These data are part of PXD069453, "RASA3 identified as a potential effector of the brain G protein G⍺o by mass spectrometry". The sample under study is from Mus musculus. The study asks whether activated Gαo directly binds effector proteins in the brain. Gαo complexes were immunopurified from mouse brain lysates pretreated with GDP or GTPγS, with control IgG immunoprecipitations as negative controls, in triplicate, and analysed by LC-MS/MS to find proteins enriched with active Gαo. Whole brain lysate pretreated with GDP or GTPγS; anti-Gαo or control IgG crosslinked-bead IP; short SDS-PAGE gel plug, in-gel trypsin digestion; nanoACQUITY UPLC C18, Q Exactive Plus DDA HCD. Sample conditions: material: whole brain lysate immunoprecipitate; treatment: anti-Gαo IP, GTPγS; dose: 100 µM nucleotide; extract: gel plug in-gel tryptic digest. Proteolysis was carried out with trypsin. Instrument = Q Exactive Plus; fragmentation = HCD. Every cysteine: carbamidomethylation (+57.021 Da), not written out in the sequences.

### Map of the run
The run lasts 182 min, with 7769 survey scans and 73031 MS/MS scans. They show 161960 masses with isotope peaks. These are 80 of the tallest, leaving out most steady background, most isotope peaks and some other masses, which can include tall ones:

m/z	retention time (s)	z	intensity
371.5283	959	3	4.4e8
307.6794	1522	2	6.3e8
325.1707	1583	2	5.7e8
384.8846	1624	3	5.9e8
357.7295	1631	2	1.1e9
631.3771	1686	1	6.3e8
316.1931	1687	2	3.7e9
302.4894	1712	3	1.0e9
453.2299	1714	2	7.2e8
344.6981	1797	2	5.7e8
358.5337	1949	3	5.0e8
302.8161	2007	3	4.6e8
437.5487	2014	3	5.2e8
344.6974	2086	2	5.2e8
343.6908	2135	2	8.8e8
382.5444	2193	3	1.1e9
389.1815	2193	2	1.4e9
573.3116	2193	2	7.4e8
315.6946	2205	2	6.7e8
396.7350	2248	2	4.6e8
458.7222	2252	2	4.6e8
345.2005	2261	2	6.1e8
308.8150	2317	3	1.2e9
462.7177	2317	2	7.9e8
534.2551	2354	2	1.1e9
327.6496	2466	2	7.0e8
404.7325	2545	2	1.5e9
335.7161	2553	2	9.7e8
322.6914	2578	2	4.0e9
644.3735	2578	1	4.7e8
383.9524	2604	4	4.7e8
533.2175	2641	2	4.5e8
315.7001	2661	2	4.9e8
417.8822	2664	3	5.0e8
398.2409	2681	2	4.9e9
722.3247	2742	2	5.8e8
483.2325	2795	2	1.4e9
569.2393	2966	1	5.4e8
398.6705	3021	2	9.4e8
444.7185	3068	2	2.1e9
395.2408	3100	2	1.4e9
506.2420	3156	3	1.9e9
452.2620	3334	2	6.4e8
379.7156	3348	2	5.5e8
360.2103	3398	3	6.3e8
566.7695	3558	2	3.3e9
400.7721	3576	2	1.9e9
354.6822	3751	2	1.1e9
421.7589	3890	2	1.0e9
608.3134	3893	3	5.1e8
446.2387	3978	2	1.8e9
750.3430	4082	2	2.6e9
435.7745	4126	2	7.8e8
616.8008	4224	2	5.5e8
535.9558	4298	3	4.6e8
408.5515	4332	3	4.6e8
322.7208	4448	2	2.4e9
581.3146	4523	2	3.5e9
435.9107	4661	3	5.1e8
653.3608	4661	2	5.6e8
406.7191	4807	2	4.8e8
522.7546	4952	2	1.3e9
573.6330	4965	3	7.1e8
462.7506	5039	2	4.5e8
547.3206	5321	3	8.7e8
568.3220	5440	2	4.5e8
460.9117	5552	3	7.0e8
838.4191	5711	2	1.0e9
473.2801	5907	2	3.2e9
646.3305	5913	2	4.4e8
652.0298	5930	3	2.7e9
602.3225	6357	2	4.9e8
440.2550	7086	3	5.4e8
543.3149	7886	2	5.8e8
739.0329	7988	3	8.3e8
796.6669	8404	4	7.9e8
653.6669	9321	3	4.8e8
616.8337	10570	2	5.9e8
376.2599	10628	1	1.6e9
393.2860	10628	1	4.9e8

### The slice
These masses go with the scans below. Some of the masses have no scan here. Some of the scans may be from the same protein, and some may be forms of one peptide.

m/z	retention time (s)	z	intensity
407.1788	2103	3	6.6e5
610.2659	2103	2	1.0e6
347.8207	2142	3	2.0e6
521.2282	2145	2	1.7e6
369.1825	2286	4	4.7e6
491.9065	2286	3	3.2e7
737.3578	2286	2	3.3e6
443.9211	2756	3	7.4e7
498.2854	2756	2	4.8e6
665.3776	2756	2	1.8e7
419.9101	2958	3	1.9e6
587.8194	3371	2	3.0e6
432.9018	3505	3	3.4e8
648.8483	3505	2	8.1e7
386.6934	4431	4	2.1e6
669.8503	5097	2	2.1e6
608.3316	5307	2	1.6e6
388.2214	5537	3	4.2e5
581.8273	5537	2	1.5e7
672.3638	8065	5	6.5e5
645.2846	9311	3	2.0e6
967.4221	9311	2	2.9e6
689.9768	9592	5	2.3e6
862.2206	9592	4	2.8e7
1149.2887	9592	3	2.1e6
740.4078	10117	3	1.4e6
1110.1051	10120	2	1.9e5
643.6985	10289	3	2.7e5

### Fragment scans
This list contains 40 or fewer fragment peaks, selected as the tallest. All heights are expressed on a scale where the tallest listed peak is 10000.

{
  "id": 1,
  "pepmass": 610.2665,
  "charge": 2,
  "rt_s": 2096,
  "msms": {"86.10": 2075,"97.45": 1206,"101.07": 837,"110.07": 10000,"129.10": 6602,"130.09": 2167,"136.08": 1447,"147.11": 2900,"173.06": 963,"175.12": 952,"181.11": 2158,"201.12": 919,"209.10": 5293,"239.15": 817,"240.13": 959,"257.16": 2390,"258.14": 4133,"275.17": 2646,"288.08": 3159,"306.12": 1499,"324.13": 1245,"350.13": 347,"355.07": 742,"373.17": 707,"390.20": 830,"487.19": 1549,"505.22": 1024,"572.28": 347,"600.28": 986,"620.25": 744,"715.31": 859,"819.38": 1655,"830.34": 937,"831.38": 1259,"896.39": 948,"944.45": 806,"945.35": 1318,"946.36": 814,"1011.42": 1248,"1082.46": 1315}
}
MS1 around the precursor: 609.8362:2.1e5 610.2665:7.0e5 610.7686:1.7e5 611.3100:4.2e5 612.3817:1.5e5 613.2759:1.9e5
Proposed sequence: HADYLN[Deamidated]DDQK, 0.99
Source protein: Unconventional myosin-Va (Myo5a, Q99104)
Labelled peaks: 86.10: Imm-L/I; 101.07: Imm-Q; 110.07: Imm-H; 129.10: y1-18; 130.09: y1-17; 136.08: Imm-Y; 147.11: y1; 181.11: a2; 209.10: b2; 257.16: y2-18; 258.14: y2-17; 275.17: y2; 306.12: b3-18; 324.13: b3; 350.13: int(ADY); 373.17: y3-17; 390.20: y3; 487.19: b4; 505.22: y4; 572.28: a5; 600.28: b5; 620.25: y5; 715.31: b6; 830.34: b7; 896.39: y7; 945.35: b8; 1011.42: y8; 1082.46: y9

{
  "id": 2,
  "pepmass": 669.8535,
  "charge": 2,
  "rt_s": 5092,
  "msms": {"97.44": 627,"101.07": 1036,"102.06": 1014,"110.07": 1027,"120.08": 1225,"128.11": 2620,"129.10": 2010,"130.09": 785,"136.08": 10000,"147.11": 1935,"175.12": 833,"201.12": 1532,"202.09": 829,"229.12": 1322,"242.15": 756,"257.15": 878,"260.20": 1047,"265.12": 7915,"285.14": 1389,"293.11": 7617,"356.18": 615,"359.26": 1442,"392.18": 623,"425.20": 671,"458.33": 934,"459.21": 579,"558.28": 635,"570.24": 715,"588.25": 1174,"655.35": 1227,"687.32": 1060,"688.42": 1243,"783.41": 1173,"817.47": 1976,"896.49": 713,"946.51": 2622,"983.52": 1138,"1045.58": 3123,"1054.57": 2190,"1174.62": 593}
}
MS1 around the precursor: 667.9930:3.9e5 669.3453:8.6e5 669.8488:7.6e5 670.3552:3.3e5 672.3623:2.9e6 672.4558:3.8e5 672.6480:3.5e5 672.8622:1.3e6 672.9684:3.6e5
Proposed sequence: [Acetyl]-IEASLQHEITR, 0.75
Source protein: Unconventional myosin-Va (Myo5a, Q99104), if the peptide is right
Labelled peaks: 101.07: Imm-Q; 102.06: Imm-E; 110.07: Imm-H; 128.11: a1; 175.12: y1; 257.15: a2; 285.14: b2; 356.18: b3; 425.20: b4-18; 655.35: y5; 783.41: y6; 896.49: y7; 983.52: y8; 1054.57: y9
Apparently also in the isolation window: YEVEETEVVIK/2 at m/z 669.35, with 147.11: y1; 260.20: y2; 293.11: b2; 359.26: y3; 392.18: b3; 458.33: y4; 688.42: y6; 817.47: y7; 946.51: y8; 1045.58: y9; 1174.62: y10

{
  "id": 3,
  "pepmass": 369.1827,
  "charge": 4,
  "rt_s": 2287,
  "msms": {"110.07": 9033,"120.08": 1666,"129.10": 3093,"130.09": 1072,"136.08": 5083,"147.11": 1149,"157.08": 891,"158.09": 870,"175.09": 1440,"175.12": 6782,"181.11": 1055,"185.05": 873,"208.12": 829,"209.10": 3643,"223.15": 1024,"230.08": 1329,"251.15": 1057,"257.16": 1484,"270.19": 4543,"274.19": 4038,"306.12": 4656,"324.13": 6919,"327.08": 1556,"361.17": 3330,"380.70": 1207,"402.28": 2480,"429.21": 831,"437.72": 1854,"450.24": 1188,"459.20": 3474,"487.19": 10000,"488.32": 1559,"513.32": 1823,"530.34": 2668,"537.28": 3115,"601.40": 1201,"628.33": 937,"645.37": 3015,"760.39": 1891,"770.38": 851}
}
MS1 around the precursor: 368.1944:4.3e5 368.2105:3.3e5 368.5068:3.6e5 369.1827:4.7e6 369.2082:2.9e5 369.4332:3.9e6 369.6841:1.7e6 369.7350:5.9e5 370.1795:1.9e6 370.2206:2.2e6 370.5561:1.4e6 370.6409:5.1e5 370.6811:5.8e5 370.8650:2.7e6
Relative to scan 1, the neutral mass is about 254.18 Da heavier. Shared peaks include scan 1's b2, b3 and b4.
Proposed sequence: HADYLNDDQKVR, 0.99
Source protein: Unconventional myosin-Va (Myo5a, Q99104)
Labelled peaks: 110.07: Imm-H; 136.08: Imm-Y; 158.09: y1-17; 175.12: y1; 181.11: a2; 209.10: b2; 230.08: int(ND); 257.16: y2-17; 274.19: y2; 306.12: b3-18; 324.13: b3; 380.70: y6^2+; 402.28: y3; 429.21: y7-17^2+; 437.72: y7^2+; 459.20: a4; 487.19: b4; 513.32: y4-17; 530.34: y4; 645.37: y5; 760.39: y6

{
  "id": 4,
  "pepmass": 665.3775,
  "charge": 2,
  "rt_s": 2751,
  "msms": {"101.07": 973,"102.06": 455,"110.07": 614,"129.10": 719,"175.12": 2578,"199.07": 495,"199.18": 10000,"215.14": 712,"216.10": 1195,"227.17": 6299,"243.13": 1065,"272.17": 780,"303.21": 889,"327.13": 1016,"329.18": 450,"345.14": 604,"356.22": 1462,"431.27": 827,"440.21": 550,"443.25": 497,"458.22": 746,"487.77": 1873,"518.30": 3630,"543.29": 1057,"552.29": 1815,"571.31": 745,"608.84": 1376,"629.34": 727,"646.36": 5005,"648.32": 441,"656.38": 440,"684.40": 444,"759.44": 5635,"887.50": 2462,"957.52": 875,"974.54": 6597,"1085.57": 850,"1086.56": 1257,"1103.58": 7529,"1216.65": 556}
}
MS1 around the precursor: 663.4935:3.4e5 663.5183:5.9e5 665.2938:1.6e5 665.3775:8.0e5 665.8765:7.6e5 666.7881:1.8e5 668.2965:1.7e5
Proposed sequence: LLESQLQSQKR, 0.99
Source protein: Unconventional myosin-Va (Myo5a, Q99104)
Labelled peaks: 101.07: Imm-Q; 102.06: Imm-E; 175.12: y1; 199.18: a2; 215.14: int(LE-28); 216.10: int(SQ); 227.17: b2; 243.13: int(LE); 303.21: y2; 327.13: int(ESQ-18); 329.18: int(SQL); 345.14: int(ESQ); 356.22: b3; 431.27: y3; 443.25: b4; 458.22: int(LESQ); 487.77: y8^2+; 518.30: y4; 543.29: y9-18^2+; 552.29: y9^2+; 571.31: b5; 608.84: y10^2+; 629.34: y5-17; 646.36: y5; 684.40: b6; 759.44: y6; 887.50: y7; 957.52: y8-17; 974.54: y8; 1085.57: y9-18; 1086.56: y9-17; 1103.58: y9; 1216.65: y10

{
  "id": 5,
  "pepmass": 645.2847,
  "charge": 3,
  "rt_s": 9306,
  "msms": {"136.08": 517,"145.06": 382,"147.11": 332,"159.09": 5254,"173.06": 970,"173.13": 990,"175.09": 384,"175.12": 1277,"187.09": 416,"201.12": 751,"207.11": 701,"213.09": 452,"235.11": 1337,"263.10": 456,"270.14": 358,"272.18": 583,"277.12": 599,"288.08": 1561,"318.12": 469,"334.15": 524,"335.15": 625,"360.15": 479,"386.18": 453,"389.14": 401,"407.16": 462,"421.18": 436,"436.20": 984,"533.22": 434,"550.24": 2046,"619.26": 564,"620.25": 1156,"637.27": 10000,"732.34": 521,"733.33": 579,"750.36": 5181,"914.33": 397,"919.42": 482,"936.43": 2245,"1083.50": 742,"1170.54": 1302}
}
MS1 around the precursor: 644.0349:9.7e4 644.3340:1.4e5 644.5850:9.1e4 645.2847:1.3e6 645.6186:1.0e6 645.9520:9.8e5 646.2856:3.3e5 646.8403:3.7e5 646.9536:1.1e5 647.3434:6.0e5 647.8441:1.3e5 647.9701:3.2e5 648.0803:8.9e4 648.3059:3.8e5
Proposed sequence: GDDFETVSFWLSNTCR, 0.99
Source protein: Unconventional myosin-Va (Myo5a, Q99104)
Labelled peaks: 145.06: a2; 159.09: Imm-W; 173.06: b2; 173.13: int(TV-28); 175.12: y1; 201.12: int(TV); 207.11: int(SF-28); 235.11: int(SF); 263.10: int(DF); 277.12: int(FE); 288.08: b3; 318.12: y2-17; 334.15: int(FW); 335.15: y2; 421.18: int(SFW); 436.20: y3; 533.22: y4-17; 550.24: y4; 619.26: y5-18; 620.25: y5-17; 637.27: y5; 732.34: y6-18; 733.33: y6-17; 750.36: y6; 936.43: y7; 1083.50: y8; 1170.54: y9

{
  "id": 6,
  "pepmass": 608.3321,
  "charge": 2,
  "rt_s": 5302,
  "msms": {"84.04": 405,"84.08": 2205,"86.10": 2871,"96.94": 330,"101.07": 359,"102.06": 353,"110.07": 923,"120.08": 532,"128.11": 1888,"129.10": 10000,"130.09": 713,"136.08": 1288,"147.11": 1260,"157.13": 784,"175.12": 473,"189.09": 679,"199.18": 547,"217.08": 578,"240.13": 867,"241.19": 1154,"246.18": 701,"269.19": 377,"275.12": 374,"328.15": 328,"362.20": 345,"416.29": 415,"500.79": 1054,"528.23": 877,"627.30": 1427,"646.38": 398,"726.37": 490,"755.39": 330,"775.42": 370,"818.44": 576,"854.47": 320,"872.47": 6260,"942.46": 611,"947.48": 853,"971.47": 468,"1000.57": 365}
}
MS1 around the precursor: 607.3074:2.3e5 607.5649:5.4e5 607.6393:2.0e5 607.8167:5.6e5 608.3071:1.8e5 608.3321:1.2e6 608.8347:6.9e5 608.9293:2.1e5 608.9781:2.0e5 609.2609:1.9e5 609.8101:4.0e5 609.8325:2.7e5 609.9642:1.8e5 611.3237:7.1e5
Proposed sequence: [Acetyl]-LLESQLQSQK, 0.40
Source protein: Unconventional myosin-Va (Myo5a, Q99104), if the peptide is right
Labelled peaks: 84.04: Imm-E-18; 84.08: Imm-K-17; 86.10: Imm-L/I; 101.07: Imm-Q; 102.06: Imm-E; 128.11: a1; 129.10: y1-18; 130.09: y1-17; 147.11: y1; 241.19: a2; 269.19: b2; 362.20: y3; 818.44: y7; 854.47: b7; 947.48: y8

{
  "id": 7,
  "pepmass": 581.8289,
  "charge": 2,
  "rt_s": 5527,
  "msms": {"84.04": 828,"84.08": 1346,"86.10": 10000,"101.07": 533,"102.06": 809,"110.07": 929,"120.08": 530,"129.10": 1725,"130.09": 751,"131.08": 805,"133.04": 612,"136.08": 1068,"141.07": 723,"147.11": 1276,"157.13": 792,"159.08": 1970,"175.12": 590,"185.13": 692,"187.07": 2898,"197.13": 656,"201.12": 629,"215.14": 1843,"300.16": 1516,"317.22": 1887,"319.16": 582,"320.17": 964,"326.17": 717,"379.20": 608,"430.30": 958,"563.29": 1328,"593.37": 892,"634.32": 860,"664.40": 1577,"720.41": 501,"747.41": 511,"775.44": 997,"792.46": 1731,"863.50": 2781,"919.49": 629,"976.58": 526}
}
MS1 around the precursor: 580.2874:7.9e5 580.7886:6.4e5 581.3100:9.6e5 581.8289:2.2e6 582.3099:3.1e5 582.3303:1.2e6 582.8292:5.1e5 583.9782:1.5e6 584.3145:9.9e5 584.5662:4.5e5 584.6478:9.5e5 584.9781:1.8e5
Proposed sequence: GEIAQAYIGLK, 0.99
Source protein: Unconventional myosin-Va (Myo5a, Q99104)
Labelled peaks: 84.04: Imm-E-18; 84.08: Imm-K-17; 86.10: Imm-L/I; 101.07: Imm-Q; 102.06: Imm-E; 129.10: y1-18; 130.09: y1-17; 136.08: Imm-Y; 147.11: y1; 157.13: int(IA-28); 159.08: a2; 185.13: int(IA); 187.07: b2; 300.16: b3; 317.22: y3; 430.30: y4; 593.37: y5; 664.40: y6; 775.44: y7-17; 792.46: y7; 863.50: y8; 976.58: y9

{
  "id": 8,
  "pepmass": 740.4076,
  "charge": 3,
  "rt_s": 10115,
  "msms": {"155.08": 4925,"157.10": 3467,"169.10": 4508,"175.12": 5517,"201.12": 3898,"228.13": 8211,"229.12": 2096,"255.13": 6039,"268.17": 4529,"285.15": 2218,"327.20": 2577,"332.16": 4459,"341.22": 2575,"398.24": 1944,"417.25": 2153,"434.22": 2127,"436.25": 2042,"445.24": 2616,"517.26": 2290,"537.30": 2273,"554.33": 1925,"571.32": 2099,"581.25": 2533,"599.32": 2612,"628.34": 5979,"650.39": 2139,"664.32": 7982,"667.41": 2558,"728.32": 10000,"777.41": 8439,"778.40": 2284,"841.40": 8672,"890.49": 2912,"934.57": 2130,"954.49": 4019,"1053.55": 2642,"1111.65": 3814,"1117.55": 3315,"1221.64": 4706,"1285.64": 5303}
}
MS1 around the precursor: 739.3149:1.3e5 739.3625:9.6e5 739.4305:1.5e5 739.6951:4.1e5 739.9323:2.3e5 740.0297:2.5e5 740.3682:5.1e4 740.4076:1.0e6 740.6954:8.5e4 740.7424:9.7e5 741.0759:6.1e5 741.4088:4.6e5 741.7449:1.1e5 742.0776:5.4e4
Proposed sequence: GVAVNLIPGLPAYILFM[Oxidation]CVR, 0.99
Source protein: Unconventional myosin-Va (Myo5a, Q99104)
Labelled peaks: 155.08: int(PG); 157.10: b2; 169.10: int(PA); 175.12: y1; 228.13: b3; 268.17: int(IPG); 285.15: int(AVN); 327.20: b4; 332.16: int(PAY); 341.22: int(NLI); 398.24: int(AVNL); 434.22: y3; 436.25: int(PGLPA); 445.24: int(LPAY); 517.26: y4-64; 537.30: b6-17; 554.33: b6; 581.25: y4; 599.32: int(PGLPAY); 650.39: b7-17; 664.32: y5-64; 667.41: b7; 728.32: y5; 777.41: y6-64; 841.40: y6; 890.49: y7-64; 934.57: b10; 954.49: y7; 1053.55: y8-64; 1117.55: y8; 1221.64: y10-64; 1285.64: y10

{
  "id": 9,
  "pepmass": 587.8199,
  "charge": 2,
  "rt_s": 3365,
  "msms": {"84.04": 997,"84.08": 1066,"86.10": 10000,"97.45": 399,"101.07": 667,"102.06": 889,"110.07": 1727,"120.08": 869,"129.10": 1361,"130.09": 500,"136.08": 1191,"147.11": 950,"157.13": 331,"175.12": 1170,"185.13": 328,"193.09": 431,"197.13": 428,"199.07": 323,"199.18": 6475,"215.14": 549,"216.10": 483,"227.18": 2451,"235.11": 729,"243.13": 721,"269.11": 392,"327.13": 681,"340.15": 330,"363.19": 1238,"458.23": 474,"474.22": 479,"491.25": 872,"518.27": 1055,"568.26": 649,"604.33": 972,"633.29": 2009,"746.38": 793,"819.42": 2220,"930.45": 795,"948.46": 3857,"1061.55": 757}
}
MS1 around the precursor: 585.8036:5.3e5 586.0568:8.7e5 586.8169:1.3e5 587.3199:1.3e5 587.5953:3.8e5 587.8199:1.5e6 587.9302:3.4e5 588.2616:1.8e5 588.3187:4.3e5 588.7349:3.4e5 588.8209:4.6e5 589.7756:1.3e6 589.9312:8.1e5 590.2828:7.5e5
Against scan 4, this peptide measures about 155.12 Da lighter. The peaks in common include scan 4's b2. Shifted by that mass: that scan's y4 to 363.19 (y3 here), y5 to 491.25 (y4 here), y6 to 604.33 (y5 here), y8 to 819.42 (y7 here), y9 to 948.46 (y8 here).
Proposed sequence: LLESQLQSQ[Deamidated]K, 0.98
Source protein: Unconventional myosin-Va (Myo5a, Q99104)
Labelled peaks: 84.04: Imm-E-18; 84.08: Imm-K-17; 86.10: Imm-L/I; 101.07: Imm-Q; 102.06: Imm-E; 129.10: y1-18; 130.09: y1-17; 147.11: y1; 199.18: a2; 215.14: int(LE-28); 216.10: int(SQ); 227.18: b2; 243.13: int(LE); 363.19: y3; 474.22: y4-17; 491.25: y4; 604.33: y5; 819.42: y7; 930.45: y8-18; 948.46: y8; 1061.55: y9

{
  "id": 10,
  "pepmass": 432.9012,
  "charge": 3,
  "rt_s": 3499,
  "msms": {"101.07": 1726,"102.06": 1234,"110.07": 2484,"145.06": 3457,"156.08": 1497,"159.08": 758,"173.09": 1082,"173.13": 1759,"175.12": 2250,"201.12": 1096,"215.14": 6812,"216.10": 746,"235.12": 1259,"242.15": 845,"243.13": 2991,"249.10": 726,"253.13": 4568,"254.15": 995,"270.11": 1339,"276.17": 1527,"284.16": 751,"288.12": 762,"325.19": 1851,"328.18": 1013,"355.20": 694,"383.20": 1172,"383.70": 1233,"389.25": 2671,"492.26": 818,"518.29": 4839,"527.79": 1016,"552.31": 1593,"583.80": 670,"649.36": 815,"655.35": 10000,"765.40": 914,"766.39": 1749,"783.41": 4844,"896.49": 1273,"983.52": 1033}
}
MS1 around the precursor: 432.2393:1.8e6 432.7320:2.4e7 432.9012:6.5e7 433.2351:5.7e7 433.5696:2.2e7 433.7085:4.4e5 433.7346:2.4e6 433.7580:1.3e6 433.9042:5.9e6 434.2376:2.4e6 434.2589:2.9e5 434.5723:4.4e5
Proposed sequence: IEASLQHEITR, 0.99
Source protein: Unconventional myosin-Va (Myo5a, Q99104)
Labelled peaks: 101.07: Imm-Q; 102.06: Imm-E; 110.07: Imm-H; 159.08: int(AS); 173.13: int(SL-28); 175.12: y1; 201.12: int(SL); 215.14: a2; 242.15: int(LQ); 243.13: b2; 270.11: int(EAS-18); 276.17: y2; 288.12: int(EAS); 328.18: y5^2+; 383.70: y6-17^2+; 389.25: y3; 492.26: y8^2+; 518.29: y4; 527.79: y9^2+; 655.35: y5; 765.40: y6-18; 766.39: y6-17; 783.41: y6; 896.49: y7; 983.52: y8

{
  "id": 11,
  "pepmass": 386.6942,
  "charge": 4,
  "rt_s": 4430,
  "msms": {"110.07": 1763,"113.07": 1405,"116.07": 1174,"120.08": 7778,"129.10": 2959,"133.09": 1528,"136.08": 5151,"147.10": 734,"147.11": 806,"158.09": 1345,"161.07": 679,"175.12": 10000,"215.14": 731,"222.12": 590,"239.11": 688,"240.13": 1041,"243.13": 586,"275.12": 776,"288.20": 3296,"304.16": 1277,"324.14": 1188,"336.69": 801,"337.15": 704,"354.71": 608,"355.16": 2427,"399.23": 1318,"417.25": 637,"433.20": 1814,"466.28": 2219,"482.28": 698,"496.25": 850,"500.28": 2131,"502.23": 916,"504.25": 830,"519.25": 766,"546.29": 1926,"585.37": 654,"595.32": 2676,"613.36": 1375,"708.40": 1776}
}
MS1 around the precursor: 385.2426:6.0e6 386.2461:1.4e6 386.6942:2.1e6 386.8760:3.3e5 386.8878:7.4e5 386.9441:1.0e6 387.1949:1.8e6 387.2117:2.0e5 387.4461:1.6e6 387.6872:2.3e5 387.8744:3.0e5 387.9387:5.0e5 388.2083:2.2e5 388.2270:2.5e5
Proposed sequence: EKDFQGMLEYKR, 0.90
Source protein: Unconventional myosin-Va (Myo5a, Q99104)
Labelled peaks: 120.08: Imm-F; 136.08: Imm-Y; 158.09: y1-17; 175.12: y1; 215.14: int(LE-28); 240.13: b2-18; 243.13: int(LE); 354.71: y5^2+; 355.16: b3-18; 466.28: y3; 502.23: b4-18; 504.25: y8-17^2+; 519.25: int(KDFQ); 595.32: y4; 708.40: y5

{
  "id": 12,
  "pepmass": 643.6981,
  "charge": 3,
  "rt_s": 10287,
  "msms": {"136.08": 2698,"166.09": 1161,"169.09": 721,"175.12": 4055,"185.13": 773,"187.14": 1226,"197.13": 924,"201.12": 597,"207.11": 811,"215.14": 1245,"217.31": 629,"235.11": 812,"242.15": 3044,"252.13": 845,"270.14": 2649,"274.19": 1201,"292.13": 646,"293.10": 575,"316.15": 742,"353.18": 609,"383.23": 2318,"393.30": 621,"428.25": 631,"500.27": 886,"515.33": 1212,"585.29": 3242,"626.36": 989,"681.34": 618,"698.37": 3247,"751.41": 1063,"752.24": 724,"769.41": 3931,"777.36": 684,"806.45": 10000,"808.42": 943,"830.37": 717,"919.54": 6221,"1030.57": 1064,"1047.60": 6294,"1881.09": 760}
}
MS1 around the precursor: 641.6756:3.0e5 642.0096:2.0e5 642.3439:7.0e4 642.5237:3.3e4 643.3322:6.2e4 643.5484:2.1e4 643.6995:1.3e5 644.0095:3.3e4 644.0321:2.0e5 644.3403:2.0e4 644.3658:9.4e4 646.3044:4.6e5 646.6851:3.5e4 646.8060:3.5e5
Proposed sequence: [Acetyl]-QVLSDLAIQIYQQLVR, 0.85
Source protein: Unconventional myosin-Va (Myo5a, Q99104)
Labelled peaks: 136.08: Imm-Y; 175.12: y1; 185.13: int(LA); 201.12: int(LS); 242.15: a2; 252.13: b2-18; 270.14: b2; 274.19: y2; 292.13: int(YQ); 316.15: int(LSD); 383.23: b3; 515.33: y4; 585.29: b5; 626.36: y5-17; 681.34: b6-17; 698.37: b6; 751.41: b7-18; 769.41: b7; 806.45: y6; 919.54: y7; 1030.57: y8-17; 1047.60: y8

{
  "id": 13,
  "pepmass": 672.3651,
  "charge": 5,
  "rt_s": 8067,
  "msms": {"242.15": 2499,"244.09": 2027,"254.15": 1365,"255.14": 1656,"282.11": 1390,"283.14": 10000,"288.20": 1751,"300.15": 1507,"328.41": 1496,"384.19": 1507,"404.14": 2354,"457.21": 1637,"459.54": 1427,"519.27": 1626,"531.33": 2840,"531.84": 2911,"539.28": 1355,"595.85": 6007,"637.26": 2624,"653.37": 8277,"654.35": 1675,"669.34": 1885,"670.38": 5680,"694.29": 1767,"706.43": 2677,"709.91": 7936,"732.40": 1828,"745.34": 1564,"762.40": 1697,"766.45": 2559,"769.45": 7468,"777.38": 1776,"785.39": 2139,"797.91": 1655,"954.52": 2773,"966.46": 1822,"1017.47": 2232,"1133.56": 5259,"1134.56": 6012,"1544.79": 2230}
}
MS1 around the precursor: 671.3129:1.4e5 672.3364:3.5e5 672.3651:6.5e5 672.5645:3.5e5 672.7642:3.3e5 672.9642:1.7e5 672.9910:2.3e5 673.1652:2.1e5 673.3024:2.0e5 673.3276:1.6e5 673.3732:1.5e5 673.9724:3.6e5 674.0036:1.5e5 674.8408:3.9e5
Proposed sequence: KIGELEVGQM[Oxidation]ENISPGQIIDEPIRPVNIPR, 0.90
Source protein: Unconventional myosin-Va (Myo5a, Q99104)
Labelled peaks: 255.14: y2-17; 283.14: int(PGQ); 300.15: int(IGE); 531.33: y9^2+; 531.84: y9^2+ iso1; 595.85: y10^2+; 653.37: y11^2+; 670.38: b6; 709.91: y12^2+; 766.45: y13^2+; 769.45: b7; 954.52: b9

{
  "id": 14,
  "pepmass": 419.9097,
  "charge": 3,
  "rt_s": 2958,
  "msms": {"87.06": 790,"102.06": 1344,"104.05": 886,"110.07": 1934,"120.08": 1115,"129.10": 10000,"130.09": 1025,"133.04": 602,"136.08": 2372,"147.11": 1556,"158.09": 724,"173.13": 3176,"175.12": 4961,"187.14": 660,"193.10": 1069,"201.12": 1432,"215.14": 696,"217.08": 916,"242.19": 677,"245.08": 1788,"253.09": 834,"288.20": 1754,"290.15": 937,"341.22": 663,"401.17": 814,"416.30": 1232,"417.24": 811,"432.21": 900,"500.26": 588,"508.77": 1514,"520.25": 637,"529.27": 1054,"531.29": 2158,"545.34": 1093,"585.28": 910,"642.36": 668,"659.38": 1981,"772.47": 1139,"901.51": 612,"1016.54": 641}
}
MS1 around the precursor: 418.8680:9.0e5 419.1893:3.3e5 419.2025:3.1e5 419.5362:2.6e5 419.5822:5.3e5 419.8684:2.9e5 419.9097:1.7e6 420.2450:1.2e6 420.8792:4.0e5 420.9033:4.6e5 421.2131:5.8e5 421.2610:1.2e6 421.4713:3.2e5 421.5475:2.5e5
Proposed sequence: LKN[Deamidated]ELNELRK, 0.99
Source protein: Unconventional myosin-Va (Myo5a, Q99104)
Labelled peaks: 87.06: Imm-N; 102.06: Imm-E; 129.10: y1-18; 130.09: y1-17; 147.11: y1; 242.19: b2; 416.30: y3; 500.26: y8-17^2+; 508.77: y8^2+; 545.34: y4; 642.36: y5-17; 659.38: y5; 772.47: y6; 901.51: y7; 1016.54: y8

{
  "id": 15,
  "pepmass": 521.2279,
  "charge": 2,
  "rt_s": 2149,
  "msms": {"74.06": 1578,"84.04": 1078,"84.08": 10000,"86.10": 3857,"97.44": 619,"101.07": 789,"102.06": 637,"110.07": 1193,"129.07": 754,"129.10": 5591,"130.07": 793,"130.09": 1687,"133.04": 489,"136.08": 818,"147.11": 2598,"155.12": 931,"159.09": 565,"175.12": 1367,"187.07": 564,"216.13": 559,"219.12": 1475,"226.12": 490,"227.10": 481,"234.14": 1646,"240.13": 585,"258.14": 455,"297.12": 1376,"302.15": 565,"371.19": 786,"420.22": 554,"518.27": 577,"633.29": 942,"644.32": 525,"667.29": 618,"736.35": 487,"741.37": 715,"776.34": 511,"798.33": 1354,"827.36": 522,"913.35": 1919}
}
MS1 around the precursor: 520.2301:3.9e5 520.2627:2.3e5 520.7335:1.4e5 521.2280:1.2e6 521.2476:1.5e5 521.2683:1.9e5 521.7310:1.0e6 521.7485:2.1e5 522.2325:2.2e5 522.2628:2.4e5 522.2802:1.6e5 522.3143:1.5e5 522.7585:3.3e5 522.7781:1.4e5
Proposed sequence: KDMCSWSK, 0.99
Source protein: Unconventional myosin-Va (Myo5a, Q99104)
Labelled peaks: 84.08: Imm-K-17; 129.10: y1-18; 130.09: y1-17; 133.04: Imm-C(cam); 147.11: y1; 159.09: Imm-W; 216.13: a2; 226.12: b2-18; 227.10: b2-17; 234.14: y2; 420.22: y3; 667.29: y5; 798.33: y6; 913.35: y7

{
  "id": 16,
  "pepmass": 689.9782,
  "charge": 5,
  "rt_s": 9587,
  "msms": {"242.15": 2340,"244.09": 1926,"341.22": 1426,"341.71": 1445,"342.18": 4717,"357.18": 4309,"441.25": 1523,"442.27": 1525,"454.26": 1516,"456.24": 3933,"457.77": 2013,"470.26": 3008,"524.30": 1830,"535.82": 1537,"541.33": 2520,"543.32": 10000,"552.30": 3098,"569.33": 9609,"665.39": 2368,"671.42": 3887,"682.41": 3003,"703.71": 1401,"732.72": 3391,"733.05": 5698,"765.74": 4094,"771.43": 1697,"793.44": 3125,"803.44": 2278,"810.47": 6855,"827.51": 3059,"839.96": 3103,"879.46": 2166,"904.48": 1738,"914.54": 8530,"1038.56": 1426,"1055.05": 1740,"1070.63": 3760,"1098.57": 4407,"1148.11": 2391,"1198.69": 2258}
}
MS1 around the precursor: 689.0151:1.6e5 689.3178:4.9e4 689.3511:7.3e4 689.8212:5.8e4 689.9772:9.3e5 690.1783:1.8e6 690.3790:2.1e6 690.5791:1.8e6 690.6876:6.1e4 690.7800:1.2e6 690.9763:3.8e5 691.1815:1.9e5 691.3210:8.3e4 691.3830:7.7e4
Proposed sequence: VLENILQPMIVSGMLEHETIQGVSGVKPTGLR, 0.99
Source protein: Unconventional myosin-Va (Myo5a, Q99104)
Labelled peaks: 242.15: int(LQ); 244.09: int(EN); 341.22: int(NIL); 357.18: int(LEN); 441.25: int(PMIV); 456.24: b4; 457.77: y9^2+; 470.26: int(LENI); 535.82: y11^2+; 541.33: a5; 543.32: y5; 552.30: b5-17; 569.33: b5; 665.39: b6-17; 671.42: y6; 682.41: b6; 703.71: y20^3+; 732.72: y21^3+; 733.05: y21^3+ iso1; 765.74: y22^3+; 771.43: y15^2+; 793.44: b7-17; 803.44: y23^3+; 810.47: b7; 827.51: y8; 839.96: y16^2+; 879.46: y25^3+; 904.48: y17^2+; 914.54: y9; 1038.56: b9; 1055.05: y20^2+; 1070.63: y11; 1098.57: y21^2+; 1148.11: y22^2+; 1198.69: y12

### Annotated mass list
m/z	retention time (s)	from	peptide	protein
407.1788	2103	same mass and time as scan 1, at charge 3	HADYLN[Deamidated]DDQK	Myo5a
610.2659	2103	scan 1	HADYLN[Deamidated]DDQK	Myo5a
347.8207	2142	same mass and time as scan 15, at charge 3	KDMCSWSK	Myo5a
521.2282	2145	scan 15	KDMCSWSK	Myo5a
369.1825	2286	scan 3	HADYLNDDQKVR	Myo5a
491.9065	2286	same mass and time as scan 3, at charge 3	HADYLNDDQKVR	Myo5a
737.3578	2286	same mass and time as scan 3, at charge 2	HADYLNDDQKVR	Myo5a
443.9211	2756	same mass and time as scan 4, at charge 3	LLESQLQSQKR	Myo5a
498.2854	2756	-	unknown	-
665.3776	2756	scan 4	LLESQLQSQKR	Myo5a
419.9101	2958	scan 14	LKN[Deamidated]ELNELRK	Myo5a
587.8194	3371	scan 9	LLESQLQSQ[Deamidated]K	Myo5a
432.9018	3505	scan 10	IEASLQHEITR	Myo5a
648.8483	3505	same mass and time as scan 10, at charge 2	IEASLQHEITR	Myo5a
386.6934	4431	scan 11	EKDFQGMLEYKR	Myo5a
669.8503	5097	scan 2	[Acetyl]-IEASLQHEITR (uncertain)	Myo5a, if the peptide is right
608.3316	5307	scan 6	[Acetyl]-LLESQLQSQK (only a guess)	Myo5a, if the peptide is right
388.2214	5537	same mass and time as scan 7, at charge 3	GEIAQAYIGLK	Myo5a
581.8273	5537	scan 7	GEIAQAYIGLK	Myo5a
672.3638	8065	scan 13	KIGELEVGQM[Oxidation]ENISPGQIIDEPIRPVNIPR	Myo5a
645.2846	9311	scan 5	GDDFETVSFWLSNTCR	Myo5a
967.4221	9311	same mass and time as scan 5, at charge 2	GDDFETVSFWLSNTCR	Myo5a
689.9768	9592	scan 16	VLENILQPMIVSGMLEHETIQGVSGVKPTGLR	Myo5a
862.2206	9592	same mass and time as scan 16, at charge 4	VLENILQPMIVSGMLEHETIQGVSGVKPTGLR	Myo5a
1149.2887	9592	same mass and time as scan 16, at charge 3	VLENILQPMIVSGMLEHETIQGVSGVKPTGLR	Myo5a
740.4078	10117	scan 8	GVAVNLIPGLPAYILFM[Oxidation]CVR	Myo5a
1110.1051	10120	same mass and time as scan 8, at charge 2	GVAVNLIPGLPAYILFM[Oxidation]CVR	Myo5a
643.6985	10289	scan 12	[Acetyl]-QVLSDLAIQIYQQLVR	Myo5a

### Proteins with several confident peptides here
- Scans 1, 3, 4, 5, 7, 8, 9, 10, 11, 12, 13, 14, 15 and 16: 14 peptides of Unconventional myosin-Va (Myo5a, Q99104). These scans cover residues 1218-1227, 1306-1316, 1321-1331, 1370-1380, 1437-1466, 1468-1479, 1497-1528, 1546-1561, 1598-1645 and 1706-1713 of its 1853 residues. Scans 2 and 6 may belong here too.